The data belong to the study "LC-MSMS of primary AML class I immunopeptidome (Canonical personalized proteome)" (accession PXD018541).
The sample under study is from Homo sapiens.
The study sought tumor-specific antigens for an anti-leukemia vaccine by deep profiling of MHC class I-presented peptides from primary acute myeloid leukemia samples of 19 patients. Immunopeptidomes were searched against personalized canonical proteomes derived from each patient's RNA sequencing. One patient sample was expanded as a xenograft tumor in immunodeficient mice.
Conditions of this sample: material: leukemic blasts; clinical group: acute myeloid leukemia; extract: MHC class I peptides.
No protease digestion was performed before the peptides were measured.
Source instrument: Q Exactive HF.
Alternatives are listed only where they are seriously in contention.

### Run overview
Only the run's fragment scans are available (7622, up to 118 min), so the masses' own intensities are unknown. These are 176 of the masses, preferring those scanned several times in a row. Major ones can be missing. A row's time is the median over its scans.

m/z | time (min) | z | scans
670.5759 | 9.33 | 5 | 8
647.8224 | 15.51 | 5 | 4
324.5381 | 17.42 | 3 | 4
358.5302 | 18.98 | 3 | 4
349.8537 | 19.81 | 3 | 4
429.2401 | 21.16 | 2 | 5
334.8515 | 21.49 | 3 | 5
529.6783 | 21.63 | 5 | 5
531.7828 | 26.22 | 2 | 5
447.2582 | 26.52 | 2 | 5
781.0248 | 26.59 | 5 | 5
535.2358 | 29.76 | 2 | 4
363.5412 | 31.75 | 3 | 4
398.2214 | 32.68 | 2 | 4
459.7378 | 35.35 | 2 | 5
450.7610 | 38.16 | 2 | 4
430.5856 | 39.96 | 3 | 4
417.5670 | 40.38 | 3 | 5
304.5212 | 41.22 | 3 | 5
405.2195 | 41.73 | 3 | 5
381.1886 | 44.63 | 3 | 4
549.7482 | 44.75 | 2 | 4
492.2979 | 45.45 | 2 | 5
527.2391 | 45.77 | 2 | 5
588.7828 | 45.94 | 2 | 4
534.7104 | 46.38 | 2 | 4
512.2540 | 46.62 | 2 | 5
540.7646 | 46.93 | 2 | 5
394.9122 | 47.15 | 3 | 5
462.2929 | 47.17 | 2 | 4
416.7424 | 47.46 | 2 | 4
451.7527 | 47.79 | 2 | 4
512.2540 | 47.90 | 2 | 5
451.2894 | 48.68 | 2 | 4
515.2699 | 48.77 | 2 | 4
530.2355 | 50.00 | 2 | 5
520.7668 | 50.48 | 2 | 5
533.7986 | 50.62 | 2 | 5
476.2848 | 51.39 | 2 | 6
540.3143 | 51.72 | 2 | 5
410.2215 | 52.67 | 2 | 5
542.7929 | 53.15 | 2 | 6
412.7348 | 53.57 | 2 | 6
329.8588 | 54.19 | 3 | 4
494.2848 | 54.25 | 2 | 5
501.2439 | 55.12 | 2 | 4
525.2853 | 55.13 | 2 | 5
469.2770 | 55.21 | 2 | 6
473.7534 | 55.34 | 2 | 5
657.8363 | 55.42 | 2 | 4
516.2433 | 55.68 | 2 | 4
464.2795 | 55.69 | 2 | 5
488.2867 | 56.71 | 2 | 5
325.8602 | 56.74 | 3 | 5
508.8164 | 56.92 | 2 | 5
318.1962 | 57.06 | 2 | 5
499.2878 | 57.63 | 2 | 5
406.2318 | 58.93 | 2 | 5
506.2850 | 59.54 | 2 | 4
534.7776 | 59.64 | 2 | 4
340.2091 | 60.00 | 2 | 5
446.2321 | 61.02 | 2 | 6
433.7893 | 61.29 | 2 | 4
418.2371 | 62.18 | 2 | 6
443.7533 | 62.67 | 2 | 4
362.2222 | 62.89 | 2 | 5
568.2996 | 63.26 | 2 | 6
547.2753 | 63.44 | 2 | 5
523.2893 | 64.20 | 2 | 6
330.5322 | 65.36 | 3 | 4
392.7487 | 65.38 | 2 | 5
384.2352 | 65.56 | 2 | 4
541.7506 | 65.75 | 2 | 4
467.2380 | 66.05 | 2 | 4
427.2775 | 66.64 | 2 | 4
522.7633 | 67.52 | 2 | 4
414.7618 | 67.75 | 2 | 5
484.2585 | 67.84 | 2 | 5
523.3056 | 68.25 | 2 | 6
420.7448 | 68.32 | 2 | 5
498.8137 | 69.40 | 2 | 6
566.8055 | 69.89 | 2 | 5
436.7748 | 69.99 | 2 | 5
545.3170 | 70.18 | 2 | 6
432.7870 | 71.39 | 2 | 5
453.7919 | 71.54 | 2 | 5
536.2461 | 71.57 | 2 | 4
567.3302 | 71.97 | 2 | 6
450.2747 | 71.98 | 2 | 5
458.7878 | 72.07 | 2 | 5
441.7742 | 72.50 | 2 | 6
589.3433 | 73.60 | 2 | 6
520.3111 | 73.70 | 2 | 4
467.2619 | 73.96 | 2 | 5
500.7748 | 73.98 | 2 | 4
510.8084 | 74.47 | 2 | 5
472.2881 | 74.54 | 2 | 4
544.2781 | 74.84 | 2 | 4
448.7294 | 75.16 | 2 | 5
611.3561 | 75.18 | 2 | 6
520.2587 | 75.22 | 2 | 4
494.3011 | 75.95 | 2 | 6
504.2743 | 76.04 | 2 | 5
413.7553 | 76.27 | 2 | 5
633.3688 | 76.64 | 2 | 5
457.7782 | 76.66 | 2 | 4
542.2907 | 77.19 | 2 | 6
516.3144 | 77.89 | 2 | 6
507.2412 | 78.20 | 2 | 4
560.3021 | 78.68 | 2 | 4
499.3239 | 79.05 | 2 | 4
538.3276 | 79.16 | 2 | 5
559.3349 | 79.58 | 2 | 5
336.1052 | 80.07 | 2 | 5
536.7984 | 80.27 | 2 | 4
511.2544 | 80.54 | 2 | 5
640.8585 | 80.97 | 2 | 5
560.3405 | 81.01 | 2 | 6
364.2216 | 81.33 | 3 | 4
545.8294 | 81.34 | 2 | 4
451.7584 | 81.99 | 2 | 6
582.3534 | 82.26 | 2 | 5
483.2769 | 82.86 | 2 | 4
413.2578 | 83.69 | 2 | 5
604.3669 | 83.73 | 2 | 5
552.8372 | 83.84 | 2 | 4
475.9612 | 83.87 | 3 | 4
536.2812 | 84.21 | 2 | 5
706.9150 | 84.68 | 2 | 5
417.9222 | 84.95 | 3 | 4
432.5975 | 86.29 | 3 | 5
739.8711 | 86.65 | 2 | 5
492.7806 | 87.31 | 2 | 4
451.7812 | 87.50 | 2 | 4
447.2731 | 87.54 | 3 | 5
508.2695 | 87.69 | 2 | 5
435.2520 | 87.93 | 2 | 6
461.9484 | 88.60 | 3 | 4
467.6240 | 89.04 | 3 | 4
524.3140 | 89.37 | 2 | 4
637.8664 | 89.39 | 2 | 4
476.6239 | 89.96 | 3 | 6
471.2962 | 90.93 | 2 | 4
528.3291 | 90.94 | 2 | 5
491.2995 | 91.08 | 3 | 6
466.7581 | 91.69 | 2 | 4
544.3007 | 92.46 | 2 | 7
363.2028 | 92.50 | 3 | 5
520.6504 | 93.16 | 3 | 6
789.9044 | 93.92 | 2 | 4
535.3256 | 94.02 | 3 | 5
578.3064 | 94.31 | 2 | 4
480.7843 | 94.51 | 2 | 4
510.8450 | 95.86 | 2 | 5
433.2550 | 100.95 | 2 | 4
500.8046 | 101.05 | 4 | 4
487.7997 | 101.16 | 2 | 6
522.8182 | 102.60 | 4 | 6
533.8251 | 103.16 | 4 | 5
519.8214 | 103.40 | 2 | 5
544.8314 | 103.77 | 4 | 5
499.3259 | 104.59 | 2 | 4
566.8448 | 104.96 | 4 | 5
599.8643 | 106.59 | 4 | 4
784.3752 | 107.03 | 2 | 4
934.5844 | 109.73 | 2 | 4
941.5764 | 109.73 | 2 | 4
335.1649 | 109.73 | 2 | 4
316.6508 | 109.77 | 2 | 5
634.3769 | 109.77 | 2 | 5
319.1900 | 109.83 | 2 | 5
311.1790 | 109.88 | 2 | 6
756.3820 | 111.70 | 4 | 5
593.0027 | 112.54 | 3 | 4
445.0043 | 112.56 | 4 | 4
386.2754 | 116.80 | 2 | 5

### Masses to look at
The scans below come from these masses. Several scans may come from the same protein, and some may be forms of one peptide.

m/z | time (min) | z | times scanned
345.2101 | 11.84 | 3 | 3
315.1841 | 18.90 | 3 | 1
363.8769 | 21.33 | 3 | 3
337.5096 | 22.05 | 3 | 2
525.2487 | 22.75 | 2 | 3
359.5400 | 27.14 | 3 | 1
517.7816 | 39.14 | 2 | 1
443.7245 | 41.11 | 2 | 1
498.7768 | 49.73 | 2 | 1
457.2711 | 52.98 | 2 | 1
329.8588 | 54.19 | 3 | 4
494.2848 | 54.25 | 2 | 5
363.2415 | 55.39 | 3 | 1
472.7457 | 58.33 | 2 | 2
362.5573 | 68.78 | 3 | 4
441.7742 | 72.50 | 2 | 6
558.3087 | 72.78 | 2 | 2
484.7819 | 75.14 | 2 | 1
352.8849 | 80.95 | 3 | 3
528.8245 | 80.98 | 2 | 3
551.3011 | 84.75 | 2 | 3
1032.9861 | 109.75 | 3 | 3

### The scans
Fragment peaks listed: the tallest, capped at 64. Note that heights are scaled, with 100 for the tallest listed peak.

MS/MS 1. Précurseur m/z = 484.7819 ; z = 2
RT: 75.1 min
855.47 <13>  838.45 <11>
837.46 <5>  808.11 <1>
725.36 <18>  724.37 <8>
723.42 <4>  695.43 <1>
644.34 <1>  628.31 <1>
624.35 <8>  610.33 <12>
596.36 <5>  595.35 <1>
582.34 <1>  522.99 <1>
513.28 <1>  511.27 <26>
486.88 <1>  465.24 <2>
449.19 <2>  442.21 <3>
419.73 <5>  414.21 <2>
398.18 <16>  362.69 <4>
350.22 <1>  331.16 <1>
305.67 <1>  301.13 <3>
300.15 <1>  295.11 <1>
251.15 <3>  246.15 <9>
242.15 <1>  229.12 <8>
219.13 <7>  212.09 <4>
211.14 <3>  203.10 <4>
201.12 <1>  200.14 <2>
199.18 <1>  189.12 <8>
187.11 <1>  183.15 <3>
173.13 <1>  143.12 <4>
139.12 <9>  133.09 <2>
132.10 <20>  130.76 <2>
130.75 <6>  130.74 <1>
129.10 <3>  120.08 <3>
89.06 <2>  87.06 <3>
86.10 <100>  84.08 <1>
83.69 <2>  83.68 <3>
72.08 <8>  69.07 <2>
First choice: IPYHIVNI
Posterior probability: 0.98
Explained peaks:
132.10  y1
246.15  y2
595.35  y5
855.47  y7
211.14  b2
511.27  b4
624.35  b5
723.42  b6
837.46  b7
229.12  y2-NH3
838.45  y7-NH3
419.73  y7-NH3^2
183.15  a2
596.36  a5
695.43  a6
251.15  int. HI
301.13  int. YH
350.22  int. HIV
398.18  int. PYH
414.21  int. YHI
610.33  int. PYHIV
724.37  int. PYHIVN
72.08  immonium V
86.10  immonium L/I
87.06  immonium N

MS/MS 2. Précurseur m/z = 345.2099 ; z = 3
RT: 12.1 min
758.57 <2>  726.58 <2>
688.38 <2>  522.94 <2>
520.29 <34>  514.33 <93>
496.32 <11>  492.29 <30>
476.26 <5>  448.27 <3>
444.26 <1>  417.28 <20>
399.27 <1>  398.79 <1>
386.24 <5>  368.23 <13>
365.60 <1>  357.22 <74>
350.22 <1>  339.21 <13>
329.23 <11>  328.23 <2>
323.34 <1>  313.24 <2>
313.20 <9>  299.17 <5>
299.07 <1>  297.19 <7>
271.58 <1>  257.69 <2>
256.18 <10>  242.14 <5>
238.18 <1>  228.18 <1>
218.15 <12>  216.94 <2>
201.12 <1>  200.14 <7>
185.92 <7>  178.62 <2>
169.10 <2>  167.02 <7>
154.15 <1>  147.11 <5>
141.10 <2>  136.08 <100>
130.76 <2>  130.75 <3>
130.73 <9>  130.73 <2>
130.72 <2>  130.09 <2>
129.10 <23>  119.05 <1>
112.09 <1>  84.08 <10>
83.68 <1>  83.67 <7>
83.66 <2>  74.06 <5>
First choice: RVTYPAKAK
Posterior probability: 0.99
Explained peaks:
147.11  y1
74.06  y1^2
218.15  y2
417.28  y4
514.33  y5
256.18  b2
357.22  b3
520.29  b4
688.38  b6
444.26  b8^2
129.10  y1-H2O
130.09  y1-NH3
200.14  y2-H2O
201.12  y2-NH3
328.23  y3-H2O
399.27  y4-H2O
339.21  b3-H2O
228.18  a2
329.23  a3
492.29  a4
141.10  int. PA-CO
169.10  int. PA
297.19  int. PAK
368.23  int. PAKA
84.08  immonium K-NH3
112.09  immonium R-NH3
136.08  immonium Y

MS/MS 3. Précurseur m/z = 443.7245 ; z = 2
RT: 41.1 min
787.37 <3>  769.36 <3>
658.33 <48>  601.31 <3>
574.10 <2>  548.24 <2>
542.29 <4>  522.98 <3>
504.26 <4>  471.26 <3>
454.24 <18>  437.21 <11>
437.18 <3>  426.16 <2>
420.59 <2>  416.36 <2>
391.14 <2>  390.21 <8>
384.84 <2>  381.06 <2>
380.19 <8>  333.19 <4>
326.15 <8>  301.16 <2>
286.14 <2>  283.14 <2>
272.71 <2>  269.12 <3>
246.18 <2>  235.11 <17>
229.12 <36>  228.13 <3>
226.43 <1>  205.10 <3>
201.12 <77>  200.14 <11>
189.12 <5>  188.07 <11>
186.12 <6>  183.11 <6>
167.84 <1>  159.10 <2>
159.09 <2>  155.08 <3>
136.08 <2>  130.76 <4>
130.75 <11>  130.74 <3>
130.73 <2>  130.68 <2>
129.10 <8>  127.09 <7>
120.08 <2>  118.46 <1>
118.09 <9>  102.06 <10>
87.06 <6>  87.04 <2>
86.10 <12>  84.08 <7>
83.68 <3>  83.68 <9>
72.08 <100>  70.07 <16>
First choice: VEGPNGKW
Posterior probability: 0.99
Explained peaks:
205.10  y1
333.19  y2
390.21  y3
504.26  y4
601.31  y5
301.16  y5^2
658.33  y6
787.37  y7
229.12  b2
286.14  b3
769.36  y7-H2O
201.12  a2
127.09  int. GP-CO
155.08  int. GP
186.12  int. GK
269.12  int. GPN
326.15  int. GPNG
70.07  immonium P
72.08  immonium V
84.08  immonium K-NH3
87.06  immonium N
102.06  immonium E
159.09  immonium W

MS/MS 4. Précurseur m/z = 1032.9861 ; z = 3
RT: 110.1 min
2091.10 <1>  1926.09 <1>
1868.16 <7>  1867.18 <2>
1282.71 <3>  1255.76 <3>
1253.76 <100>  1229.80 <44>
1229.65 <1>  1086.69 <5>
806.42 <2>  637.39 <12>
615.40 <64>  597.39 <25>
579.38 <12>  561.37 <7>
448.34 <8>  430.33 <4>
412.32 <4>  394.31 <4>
First choice: not identified

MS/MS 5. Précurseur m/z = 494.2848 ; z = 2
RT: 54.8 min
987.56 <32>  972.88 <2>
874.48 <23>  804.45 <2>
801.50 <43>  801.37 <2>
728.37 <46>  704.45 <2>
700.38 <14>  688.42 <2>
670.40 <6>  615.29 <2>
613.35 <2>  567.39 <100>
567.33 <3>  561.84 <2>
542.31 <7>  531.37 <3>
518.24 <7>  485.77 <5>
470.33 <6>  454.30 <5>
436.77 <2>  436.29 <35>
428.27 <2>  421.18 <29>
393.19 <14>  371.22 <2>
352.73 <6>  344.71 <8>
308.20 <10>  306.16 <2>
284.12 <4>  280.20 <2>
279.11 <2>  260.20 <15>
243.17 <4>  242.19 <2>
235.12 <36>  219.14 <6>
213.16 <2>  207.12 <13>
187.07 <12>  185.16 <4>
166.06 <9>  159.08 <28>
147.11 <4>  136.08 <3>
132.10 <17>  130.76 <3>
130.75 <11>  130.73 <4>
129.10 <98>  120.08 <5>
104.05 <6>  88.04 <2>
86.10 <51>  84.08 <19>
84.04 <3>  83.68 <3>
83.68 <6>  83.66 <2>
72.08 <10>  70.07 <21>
First choice: DAPHPPLKI
Posterior probability: 0.99
Explained peaks:
132.10  y1
260.20  y2
470.33  y4
567.39  y5
704.45  y6
352.73  y6^2
801.50  y7
436.77  y8^2
187.07  b2
284.12  b3
421.18  b4
518.24  b5
615.29  b6
728.37  b7
242.19  y2-H2O
243.17  y2-NH3
88.04  a1
159.08  a2
393.19  a4
700.38  a7
485.77  prec-NH3^2
987.56  prec
207.12  int. PH-CO
235.12  int. PH
306.16  int. APH
308.20  int. PPL
436.29  int. PPLK
542.31  int. PHPPL
670.40  int. PHPPLK
70.07  immonium P
84.08  immonium K-NH3
86.10  immonium L/I

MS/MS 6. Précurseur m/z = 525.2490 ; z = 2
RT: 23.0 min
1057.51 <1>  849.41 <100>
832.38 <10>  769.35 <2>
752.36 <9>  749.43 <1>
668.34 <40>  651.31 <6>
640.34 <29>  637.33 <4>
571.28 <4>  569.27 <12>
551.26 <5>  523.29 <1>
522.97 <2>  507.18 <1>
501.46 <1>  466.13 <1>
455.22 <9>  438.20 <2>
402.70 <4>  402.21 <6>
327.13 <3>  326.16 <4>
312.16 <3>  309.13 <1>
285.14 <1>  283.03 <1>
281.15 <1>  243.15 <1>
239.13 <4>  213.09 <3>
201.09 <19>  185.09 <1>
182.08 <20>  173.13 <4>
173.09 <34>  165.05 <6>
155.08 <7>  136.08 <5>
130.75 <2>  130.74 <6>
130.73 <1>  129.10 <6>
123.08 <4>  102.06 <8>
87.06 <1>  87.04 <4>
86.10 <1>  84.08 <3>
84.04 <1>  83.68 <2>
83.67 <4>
First choice: AEPDNKNVY
Posterior probability: 0.99
Explained peaks:
182.08  y1
281.15  y2
523.29  y4
637.33  y5
752.36  y6
849.41  y7
201.09  b2
769.35  b7
832.38  y7-NH3
173.09  a2
185.09  int. PD-CO
213.09  int. PD
243.15  int. NK
327.13  int. PDN
455.22  int. PDNK
569.27  int. PDNKN
668.34  int. PDNKNV
84.04  immonium E-H2O
84.08  immonium K-NH3
87.06  immonium N
102.06  immonium E
136.08  immonium Y

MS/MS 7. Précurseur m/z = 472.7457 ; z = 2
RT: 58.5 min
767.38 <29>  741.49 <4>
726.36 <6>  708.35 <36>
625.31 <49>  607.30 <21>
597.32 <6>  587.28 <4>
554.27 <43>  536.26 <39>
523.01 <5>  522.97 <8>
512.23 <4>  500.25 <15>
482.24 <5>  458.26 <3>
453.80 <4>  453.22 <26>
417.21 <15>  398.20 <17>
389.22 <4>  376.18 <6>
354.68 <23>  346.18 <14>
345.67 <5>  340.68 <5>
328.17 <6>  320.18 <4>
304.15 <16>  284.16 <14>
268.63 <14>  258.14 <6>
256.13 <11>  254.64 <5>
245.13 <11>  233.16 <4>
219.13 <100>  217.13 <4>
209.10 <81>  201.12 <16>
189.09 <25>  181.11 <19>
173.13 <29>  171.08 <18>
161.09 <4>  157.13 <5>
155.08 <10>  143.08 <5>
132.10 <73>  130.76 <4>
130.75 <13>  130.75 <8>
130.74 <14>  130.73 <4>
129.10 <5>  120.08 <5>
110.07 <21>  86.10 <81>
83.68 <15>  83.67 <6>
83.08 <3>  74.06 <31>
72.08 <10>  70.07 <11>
First choice: HAPFTATSL
Posterior probability: 0.99
Explained peaks:
132.10  y1
219.13  y2
320.18  y3
209.10  b2
453.22  b4
554.27  b5
625.31  b6
726.36  b7
201.12  y2-H2O
536.26  b5-H2O
268.63  b5-H2O^2
607.30  b6-H2O
304.15  b6-H2O^2
708.35  b7-H2O
354.68  b7-H2O^2
181.11  a2
597.32  a6
161.09  int. TS-CO
171.08  int. TS-H2O
189.09  int. TS
217.13  int. PF-CO
245.13  int. PF
328.17  int. PFT-H2O
346.18  int. PFT
417.21  int. APFT
70.07  immonium P
74.06  immonium T
86.10  immonium L/I
110.07  immonium H
120.08  immonium F

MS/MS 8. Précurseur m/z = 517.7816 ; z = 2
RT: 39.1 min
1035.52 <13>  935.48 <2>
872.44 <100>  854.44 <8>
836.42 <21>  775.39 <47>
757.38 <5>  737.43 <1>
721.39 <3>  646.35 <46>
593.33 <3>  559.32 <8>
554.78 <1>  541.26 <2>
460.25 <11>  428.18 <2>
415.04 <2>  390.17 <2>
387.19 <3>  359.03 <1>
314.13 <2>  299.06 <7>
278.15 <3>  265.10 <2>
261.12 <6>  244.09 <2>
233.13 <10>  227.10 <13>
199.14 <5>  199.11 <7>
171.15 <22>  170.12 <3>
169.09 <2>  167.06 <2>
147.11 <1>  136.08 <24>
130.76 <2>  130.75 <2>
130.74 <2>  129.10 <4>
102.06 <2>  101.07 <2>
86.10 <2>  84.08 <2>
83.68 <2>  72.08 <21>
First choice: VVDQTTLMK
Posterior probability: 0.99
Explained peaks:
147.11  y1
278.15  y2
593.33  y5
721.39  y6
836.42  y7
935.48  y8
199.14  b2
129.10  y1-H2O
261.12  y2-NH3
171.15  a2
72.08  immonium V
84.08  immonium K-NH3
86.10  immonium L/I
101.07  immonium Q

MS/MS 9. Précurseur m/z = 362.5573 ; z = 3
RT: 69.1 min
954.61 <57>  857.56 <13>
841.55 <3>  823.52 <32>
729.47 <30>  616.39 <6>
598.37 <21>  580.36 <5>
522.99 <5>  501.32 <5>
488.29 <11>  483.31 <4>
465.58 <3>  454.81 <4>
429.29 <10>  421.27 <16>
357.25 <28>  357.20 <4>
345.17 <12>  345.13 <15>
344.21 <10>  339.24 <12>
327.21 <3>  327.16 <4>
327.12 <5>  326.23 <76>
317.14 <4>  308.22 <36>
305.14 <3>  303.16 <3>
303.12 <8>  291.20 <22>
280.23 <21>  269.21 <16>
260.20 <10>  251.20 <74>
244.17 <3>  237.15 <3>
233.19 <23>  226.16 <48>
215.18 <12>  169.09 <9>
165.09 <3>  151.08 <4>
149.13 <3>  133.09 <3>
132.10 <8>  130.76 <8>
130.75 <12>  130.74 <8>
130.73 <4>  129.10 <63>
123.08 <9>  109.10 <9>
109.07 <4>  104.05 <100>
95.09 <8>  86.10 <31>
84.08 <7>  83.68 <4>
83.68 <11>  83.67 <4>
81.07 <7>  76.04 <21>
First choice: MPKIKMPKI
Posterior probability: 0.99
Explained peaks:
132.10  y1
260.20  y2
357.25  y3
488.29  y4
616.39  y5
729.47  y6
857.56  y7
429.29  y7^2
954.61  y8
357.20  b3
598.37  b5
339.24  y3-H2O
580.36  b5-H2O
501.32  int. KIKM
84.08  immonium K-NH3
86.10  immonium L/I
104.05  immonium M

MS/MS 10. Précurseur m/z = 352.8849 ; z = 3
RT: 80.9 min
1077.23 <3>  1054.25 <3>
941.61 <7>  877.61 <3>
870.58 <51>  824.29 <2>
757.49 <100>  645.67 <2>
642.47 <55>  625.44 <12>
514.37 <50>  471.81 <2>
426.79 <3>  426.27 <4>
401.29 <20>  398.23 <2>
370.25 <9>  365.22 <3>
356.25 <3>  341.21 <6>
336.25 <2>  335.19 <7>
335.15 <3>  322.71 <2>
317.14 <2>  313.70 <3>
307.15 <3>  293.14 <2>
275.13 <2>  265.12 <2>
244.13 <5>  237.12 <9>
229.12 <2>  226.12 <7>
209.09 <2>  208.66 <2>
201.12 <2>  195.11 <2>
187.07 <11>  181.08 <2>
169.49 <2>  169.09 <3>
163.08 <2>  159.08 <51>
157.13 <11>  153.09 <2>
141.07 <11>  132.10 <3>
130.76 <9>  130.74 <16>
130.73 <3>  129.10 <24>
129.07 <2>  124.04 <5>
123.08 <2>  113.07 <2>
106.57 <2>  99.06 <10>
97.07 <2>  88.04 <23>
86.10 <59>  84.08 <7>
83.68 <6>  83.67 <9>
First choice: DALDKIRLI
Posterior probability: 0.99
Explained peaks:
132.10  y1
401.29  y3
514.37  y4
642.47  y5
757.49  y6
870.58  y7
941.61  y8
187.07  b2
625.44  y5-NH3
370.25  y6-H2O^2
426.79  y7-H2O^2
88.04  a1
159.08  a2
201.12  int. LD-CO
229.12  int. LD
244.13  int. DK
84.08  immonium K-NH3
86.10  immonium L/I

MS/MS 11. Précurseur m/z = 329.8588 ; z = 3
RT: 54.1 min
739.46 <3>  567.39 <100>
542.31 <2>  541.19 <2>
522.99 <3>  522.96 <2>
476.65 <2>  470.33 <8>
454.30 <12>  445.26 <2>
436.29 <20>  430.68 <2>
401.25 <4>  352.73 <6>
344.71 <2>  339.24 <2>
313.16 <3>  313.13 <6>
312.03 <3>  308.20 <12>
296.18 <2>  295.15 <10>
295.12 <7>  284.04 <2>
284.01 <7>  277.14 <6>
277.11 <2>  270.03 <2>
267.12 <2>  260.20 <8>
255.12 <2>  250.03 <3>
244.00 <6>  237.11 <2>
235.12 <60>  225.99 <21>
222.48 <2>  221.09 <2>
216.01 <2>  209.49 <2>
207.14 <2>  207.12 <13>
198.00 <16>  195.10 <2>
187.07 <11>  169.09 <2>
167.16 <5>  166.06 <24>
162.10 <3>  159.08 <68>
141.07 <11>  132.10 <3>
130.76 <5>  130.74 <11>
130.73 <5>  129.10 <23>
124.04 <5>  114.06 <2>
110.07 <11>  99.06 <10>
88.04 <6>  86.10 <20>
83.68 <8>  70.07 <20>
Same neutral mass as scan 5, in a different charge state. Shared peaks include scan 5's b2, y1, y2, y4, y5 and y6^2.
First choice: DAPHPPLKI
Posterior probability: 0.99
Explained peaks:
132.10  y1
260.20  y2
470.33  y4
567.39  y5
352.73  y6^2
401.25  y7^2
187.07  b2
88.04  a1
159.08  a2
207.12  int. PH-CO
235.12  int. PH
308.20  int. PPL
339.24  int. PLK
436.29  int. PPLK
445.26  int. HPPL
542.31  int. PHPPL
70.07  immonium P
86.10  immonium L/I
110.07  immonium H

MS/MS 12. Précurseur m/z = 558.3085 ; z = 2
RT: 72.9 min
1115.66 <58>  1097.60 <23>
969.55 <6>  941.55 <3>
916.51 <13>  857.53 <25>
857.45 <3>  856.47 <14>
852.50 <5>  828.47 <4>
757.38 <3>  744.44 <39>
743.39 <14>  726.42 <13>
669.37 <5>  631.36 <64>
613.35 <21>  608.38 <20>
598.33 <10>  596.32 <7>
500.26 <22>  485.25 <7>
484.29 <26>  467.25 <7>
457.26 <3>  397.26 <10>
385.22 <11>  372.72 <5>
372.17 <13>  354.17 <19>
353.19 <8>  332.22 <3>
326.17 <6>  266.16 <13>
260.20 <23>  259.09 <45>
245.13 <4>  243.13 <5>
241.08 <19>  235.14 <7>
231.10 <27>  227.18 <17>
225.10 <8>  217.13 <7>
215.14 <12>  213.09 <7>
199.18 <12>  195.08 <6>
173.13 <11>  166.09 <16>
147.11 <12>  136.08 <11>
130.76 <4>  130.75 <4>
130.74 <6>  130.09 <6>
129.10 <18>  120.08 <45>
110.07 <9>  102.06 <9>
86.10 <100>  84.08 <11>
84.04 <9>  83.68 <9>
First choice: EELLFSHKL
Posterior probability: 0.99
Explained peaks:
260.20  y2
397.26  y3
484.29  y4
631.36  y5
744.44  y6
372.72  y6^2
259.09  b2
372.17  b3
613.35  y5-H2O
726.42  y6-H2O
241.08  b2-H2O
354.17  b3-H2O
467.25  b4-H2O
102.06  a1
231.10  a2
199.18  int. LL-CO
215.14  int. EL-CO
225.10  int. SH
227.18  int. LL
243.13  int. EL
266.16  int. HK
353.19  int. SHK
485.25  int. LFSH
500.26  int. FSHK
84.04  immonium E-H2O
84.08  immonium K-NH3
86.10  immonium L/I
110.07  immonium H
120.08  immonium F

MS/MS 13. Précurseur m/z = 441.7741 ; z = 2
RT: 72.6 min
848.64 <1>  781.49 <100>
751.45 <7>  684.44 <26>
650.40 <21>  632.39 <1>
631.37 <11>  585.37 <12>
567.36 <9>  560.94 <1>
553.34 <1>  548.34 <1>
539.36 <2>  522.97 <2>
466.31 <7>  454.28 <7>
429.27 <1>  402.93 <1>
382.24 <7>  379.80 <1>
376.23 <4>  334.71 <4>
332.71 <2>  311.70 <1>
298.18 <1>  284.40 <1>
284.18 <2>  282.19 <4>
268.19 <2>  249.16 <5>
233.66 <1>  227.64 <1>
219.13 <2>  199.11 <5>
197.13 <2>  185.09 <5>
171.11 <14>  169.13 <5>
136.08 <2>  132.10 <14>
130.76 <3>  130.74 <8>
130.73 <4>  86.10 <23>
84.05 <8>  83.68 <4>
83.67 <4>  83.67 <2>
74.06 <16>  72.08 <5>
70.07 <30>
First choice: TPVRLPSI
Posterior probability: 0.99
Explained peaks:
132.10  y1
219.13  y2
429.27  y4
585.37  y5
684.44  y6
781.49  y7
199.11  b2
298.18  b3
454.28  b4
227.64  b4^2
567.36  b5
284.18  b5^2
332.71  b6^2
751.45  b7
376.23  b7^2
382.24  y7-H2O^2
74.06  a1
171.11  a2
539.36  a5
169.13  int. PV-CO
185.09  int. PS
197.13  int. PV
466.31  int. PVRL
650.40  int. PVRLPS
70.07  immonium P
72.08  immonium V
86.10  immonium L/I

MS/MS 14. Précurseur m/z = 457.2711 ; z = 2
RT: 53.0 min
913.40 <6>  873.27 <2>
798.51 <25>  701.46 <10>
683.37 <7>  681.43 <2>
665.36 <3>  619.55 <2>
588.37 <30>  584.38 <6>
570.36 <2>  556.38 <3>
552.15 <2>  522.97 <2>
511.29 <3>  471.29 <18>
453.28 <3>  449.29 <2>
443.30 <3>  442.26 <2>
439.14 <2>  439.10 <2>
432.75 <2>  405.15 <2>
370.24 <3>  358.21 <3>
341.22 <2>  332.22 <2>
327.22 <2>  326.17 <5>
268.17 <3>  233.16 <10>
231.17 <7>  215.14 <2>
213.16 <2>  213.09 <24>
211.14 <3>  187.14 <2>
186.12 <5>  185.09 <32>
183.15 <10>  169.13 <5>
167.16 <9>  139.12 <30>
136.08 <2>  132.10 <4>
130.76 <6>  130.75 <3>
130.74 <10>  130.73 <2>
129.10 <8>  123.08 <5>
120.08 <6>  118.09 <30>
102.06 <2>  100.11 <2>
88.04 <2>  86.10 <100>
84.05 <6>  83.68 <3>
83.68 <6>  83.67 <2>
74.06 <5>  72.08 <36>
First choice: DPIGKATLV
Posterior probability: 0.99
Explained peaks:
118.09  y1
231.17  y2
332.22  y3
588.37  y6
701.46  y7
798.51  y8
213.09  b2
326.17  b3
511.29  b5
683.37  b7
213.16  y2-H2O
570.36  y6-H2O
665.36  b7-H2O
88.04  a1
185.09  a2
183.15  int. PI-CO
186.12  int. GK
187.14  int. TL-CO
211.14  int. PI
215.14  int. TL
268.17  int. PIG
358.21  int. GKAT
370.24  int. IGKA
72.08  immonium V
74.06  immonium T
86.10  immonium L/I

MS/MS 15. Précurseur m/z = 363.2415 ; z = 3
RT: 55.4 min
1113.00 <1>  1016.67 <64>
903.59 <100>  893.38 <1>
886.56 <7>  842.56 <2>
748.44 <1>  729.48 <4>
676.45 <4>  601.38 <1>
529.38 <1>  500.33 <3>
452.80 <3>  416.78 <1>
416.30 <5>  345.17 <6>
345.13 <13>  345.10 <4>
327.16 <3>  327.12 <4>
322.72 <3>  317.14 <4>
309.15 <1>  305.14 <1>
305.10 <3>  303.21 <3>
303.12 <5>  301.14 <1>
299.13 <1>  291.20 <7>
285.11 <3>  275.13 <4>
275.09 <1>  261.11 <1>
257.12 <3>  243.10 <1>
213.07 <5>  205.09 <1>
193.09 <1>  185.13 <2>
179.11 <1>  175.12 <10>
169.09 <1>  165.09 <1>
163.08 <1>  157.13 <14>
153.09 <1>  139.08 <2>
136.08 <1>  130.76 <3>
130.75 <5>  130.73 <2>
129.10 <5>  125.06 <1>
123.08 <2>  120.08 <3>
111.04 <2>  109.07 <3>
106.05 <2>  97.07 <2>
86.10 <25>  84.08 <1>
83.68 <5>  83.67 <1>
First choice: ALARFLLKR
Posterior probability: 0.99
Explained peaks:
175.12  y1
303.21  y2
416.30  y3
529.38  y4
676.45  y5
416.78  y6^2
903.59  y7
1016.67  y8
185.13  b2
886.56  y7-NH3
500.33  y8-NH3^2
157.13  a2
84.08  immonium K-NH3
86.10  immonium L/I
120.08  immonium F

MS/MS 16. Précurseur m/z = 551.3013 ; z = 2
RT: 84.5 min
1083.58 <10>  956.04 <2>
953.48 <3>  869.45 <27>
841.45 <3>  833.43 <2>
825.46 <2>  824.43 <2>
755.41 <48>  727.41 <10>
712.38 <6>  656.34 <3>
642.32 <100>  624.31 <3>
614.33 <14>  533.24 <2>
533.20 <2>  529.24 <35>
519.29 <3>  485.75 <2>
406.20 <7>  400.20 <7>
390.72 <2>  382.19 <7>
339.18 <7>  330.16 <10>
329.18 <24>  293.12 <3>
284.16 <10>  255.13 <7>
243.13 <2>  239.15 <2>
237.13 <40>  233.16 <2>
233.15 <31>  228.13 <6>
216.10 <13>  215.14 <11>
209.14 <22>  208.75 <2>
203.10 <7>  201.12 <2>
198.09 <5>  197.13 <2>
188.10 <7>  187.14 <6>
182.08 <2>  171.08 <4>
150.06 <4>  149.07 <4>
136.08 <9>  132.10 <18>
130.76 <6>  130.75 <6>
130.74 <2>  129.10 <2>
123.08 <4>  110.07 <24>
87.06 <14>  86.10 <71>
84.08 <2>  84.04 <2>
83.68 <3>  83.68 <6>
First choice: HVYELLNTI
Posterior probability: 0.99
Explained peaks:
132.10  y1
233.15  y2
237.13  b2
400.20  b3
529.24  b4
642.32  b5
755.41  b6
869.45  b7
485.75  b8^2
215.14  y2-H2O
329.18  y3-H2O
330.16  y3-NH3
382.19  b3-H2O
624.31  b5-H2O
953.48  b8-NH3
209.14  a2
614.33  a5
727.41  a6
841.45  a7
188.10  int. NT-CO
198.09  int. NT-H2O
216.10  int. NT
228.13  int. LN
243.13  int. EL
293.12  int. YE
406.20  int. YEL
84.04  immonium E-H2O
86.10  immonium L/I
87.06  immonium N
110.07  immonium H
136.08  immonium Y

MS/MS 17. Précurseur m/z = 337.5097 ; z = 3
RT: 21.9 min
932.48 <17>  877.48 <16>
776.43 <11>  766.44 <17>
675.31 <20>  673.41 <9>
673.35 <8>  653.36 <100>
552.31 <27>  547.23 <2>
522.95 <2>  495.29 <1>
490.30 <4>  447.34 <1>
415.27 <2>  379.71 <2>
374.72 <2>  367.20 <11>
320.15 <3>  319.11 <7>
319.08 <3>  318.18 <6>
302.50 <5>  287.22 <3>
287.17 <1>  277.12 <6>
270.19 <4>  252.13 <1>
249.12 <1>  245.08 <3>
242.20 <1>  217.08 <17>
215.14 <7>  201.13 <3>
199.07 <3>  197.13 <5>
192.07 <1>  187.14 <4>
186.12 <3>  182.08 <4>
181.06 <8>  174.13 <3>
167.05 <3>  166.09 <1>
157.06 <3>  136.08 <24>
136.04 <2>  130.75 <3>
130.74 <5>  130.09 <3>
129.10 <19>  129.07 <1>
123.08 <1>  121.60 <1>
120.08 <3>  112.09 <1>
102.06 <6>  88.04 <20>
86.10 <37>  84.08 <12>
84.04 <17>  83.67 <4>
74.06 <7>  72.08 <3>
First choice: DEITGKKGY
Posterior probability: 0.99
Explained peaks:
182.08  y1
367.20  y3
495.29  y4
552.31  y5
653.36  y6
766.44  y7
245.08  b2
318.18  y6-H2O^2
374.72  y7-H2O^2
877.48  y8-H2O
88.04  a1
217.08  a2
186.12  int. GK
187.14  int. IT-CO
197.13  int. IT-H2O
215.14  int. IT
287.17  int. TGK
415.27  int. TGKK
74.06  immonium T
84.04  immonium E-H2O
84.08  immonium K-NH3
86.10  immonium L/I
102.06  immonium E
136.08  immonium Y

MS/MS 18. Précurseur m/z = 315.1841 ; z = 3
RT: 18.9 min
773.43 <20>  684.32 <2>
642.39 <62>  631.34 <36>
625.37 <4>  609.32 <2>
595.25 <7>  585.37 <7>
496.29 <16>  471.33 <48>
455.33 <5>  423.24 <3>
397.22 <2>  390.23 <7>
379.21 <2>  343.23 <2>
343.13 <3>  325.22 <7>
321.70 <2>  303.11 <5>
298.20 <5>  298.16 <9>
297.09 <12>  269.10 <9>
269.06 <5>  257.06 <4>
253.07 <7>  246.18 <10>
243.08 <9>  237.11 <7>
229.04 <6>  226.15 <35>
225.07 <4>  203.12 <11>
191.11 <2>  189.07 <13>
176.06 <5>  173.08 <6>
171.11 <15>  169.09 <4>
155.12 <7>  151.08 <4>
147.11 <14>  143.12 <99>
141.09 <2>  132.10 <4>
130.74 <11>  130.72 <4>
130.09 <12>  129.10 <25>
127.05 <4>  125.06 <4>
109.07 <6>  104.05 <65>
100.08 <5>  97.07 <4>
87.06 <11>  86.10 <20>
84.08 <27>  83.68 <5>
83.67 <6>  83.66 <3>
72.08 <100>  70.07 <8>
First choice: AVMGNPKVK
Posterior probability: 0.99
Explained peaks:
147.11  y1
246.18  y2
471.33  y4
585.37  y5
642.39  y6
321.70  y6^2
773.43  y7
171.11  b2
129.10  y1-H2O
130.09  y1-NH3
625.37  y6-NH3
143.12  a2
189.07  int. MG
226.15  int. PK
303.11  int. MGN
325.22  int. PKV
397.22  int. GNPK
70.07  immonium P
72.08  immonium V
84.08  immonium K-NH3
87.06  immonium N
104.05  immonium M

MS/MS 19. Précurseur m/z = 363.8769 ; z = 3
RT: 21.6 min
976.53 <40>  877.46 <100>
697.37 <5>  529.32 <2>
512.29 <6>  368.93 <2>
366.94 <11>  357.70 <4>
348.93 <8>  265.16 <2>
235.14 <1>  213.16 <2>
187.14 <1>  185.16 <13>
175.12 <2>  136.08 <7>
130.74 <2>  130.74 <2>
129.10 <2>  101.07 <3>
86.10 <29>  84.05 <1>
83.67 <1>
First choice: IVYGQPRTR
Posterior probability: 0.80
Not ruled out: VIYGQPRTR, 0.20
Explained peaks, taking the likeliest candidate:
175.12  y1
529.32  y4
265.16  y4^2
357.70  y6^2
877.46  y7
976.53  y8
213.16  b2
512.29  y4-NH3
697.37  y6-NH3
185.16  a2
84.05  immonium Q-NH3
86.10  immonium L/I
101.07  immonium Q
136.08  immonium Y

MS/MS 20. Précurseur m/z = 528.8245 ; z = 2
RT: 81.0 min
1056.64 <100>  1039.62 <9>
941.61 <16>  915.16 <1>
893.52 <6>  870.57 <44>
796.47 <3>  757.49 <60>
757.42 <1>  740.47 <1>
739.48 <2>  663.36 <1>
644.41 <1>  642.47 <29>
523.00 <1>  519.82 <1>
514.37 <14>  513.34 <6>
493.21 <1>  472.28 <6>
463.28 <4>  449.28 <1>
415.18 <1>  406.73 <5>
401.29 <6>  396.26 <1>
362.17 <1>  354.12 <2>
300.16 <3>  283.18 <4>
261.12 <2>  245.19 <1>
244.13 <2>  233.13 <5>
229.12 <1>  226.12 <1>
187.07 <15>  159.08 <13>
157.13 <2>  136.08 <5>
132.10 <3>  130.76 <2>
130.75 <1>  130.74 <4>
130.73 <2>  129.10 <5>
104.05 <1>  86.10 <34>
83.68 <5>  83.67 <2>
The same neutral mass as scan 10, in a different charge state and at about the same time. The peaks in common include that scan's b2, y1, y3, y4, y5, y6, y7 and y8.
First choice: DALDKIRLI
Posterior probability: 0.99
Explained peaks:
132.10  y1
245.19  y2
401.29  y3
514.37  y4
642.47  y5
757.49  y6
870.57  y7
941.61  y8
187.07  b2
300.16  b3
415.18  b4
406.73  b7^2
463.28  b8^2
739.48  y6-H2O
740.47  y6-NH3
159.08  a2
519.82  prec-H2O^2
1056.64  prec
229.12  int. LD
244.13  int. DK
86.10  immonium L/I

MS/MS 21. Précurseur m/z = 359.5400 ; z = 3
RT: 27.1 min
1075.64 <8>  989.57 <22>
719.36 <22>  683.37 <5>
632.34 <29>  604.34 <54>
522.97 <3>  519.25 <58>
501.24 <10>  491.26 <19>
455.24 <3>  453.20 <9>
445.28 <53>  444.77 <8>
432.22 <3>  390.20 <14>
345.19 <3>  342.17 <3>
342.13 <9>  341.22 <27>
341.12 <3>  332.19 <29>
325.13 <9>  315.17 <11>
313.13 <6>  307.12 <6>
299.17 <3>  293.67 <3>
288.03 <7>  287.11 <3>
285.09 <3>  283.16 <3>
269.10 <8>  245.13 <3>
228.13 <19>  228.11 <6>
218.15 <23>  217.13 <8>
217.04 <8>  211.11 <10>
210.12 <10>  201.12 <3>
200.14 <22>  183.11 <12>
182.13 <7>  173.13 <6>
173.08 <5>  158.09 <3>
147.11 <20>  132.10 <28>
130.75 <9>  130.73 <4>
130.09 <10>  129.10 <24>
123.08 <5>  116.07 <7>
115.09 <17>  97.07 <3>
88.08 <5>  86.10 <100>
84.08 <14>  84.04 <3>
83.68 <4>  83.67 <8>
First choice: STRSSILNAK
Posterior probability: 0.99
Explained peaks:
147.11  y1
218.15  y2
332.19  y3
445.28  y4
444.77  y8^2
989.57  y9
345.19  b3
432.22  b4
519.25  b5
632.34  b6
129.10  y1-H2O
130.09  y1-NH3
200.14  y2-H2O
201.12  y2-NH3
315.17  y3-NH3
501.24  b5-H2O
491.26  a5
604.34  a6
228.13  int. LN
299.17  int. LNA
341.22  int. ILN
84.08  immonium K-NH3
86.10  immonium L/I

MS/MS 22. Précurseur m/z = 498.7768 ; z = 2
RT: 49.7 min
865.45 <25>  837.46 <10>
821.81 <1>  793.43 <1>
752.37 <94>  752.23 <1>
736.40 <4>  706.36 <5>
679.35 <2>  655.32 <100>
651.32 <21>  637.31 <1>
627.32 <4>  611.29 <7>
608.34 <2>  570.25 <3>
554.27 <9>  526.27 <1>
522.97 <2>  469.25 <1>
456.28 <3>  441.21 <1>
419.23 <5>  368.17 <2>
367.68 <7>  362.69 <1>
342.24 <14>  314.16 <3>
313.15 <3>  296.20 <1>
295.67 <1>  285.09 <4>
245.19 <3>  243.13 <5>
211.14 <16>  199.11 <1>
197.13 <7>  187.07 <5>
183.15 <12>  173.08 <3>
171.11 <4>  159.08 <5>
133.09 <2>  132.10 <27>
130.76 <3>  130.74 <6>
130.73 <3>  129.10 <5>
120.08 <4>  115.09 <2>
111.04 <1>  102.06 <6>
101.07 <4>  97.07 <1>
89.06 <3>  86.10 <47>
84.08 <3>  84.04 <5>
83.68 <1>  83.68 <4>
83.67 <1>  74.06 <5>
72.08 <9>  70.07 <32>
First choice: TPRNGEPLI
Posterior probability: 0.99
Explained peaks:
132.10  y1
245.19  y2
342.24  y3
199.11  b2
469.25  b4
526.27  b5
655.32  b6
752.37  b7
865.45  b8
637.31  b6-H2O
367.68  b7-H2O^2
368.17  b7-NH3^2
74.06  a1
171.11  a2
627.32  a6
837.46  a8
159.08  int. GE-CO
183.15  int. PL-CO
187.07  int. GE
211.14  int. PL
554.27  int. PRNGE
651.32  int. PRNGEP
70.07  immonium P
84.04  immonium E-H2O
86.10  immonium L/I
102.06  immonium E

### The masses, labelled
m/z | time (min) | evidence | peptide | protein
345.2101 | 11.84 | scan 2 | RVTYPAKAK | RPN2
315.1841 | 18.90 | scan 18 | AVMGNPKVK | HBB (or a close relative)
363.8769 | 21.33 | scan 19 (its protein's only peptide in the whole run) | IVYGQPRTR (uncertain) | SPTLC2, if the peptide is right (rests on one peptide)
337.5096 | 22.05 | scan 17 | DEITGKKGY | MORC3
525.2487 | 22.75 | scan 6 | AEPDNKNVY | RPN2
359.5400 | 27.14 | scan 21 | STRSSILNAK | MORC3
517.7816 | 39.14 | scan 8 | VVDQTTLMK | TRRAP
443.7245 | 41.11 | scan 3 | VEGPNGKW | AHNAK
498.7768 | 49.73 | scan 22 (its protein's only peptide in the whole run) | TPRNGEPLI | POLR3A (rests on one peptide)
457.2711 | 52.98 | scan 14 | DPIGKATLV | PDCD6IP
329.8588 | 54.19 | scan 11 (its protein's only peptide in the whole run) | DAPHPPLKI | OAZ1 (rests on one peptide)
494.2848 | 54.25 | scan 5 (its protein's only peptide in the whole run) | DAPHPPLKI | OAZ1 (rests on one peptide)
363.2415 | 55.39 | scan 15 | ALARFLLKR | PIK3CG
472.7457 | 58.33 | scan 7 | HAPFTATSL | HERC2 (or a close relative)
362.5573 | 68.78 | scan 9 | MPKIKMPKI | AHNAK
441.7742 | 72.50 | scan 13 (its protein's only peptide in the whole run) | TPVRLPSI | IRF1 (rests on one peptide)
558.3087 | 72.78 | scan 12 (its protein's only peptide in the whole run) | EELLFSHKL | WASHC2A (or a close relative) (rests on one peptide)
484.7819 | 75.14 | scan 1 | IPYHIVNI | SARS1
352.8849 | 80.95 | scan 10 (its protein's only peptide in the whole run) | DALDKIRLI | HSP90B1 (rests on one peptide)
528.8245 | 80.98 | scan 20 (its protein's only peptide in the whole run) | DALDKIRLI | HSP90B1 (rests on one peptide)
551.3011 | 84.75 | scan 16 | HVYELLNTI | NCKAP1L
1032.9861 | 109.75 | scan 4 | unknown | -

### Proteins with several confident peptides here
- Scans 2 and 6: 2 peptides of Dolichyl-diphosphooligosaccharide--protein glycosyltransferase subunit 2 (RPN2, P04844). These scans cover residues 395-403 and 451-459 of its 631 residues.
- Scans 3 and 9: 2 peptides of Neuroblast differentiation-associated protein AHNAK (AHNAK, Q09666). These scans cover residues 2362-2369 and 2766-2774 of its 5890 residues.
- Scans 17 and 21: 2 peptides of MORC family CW-type zinc finger protein 3 (MORC3, Q14149). These scans cover residues 226-234 and 546-555 of its 939 residues.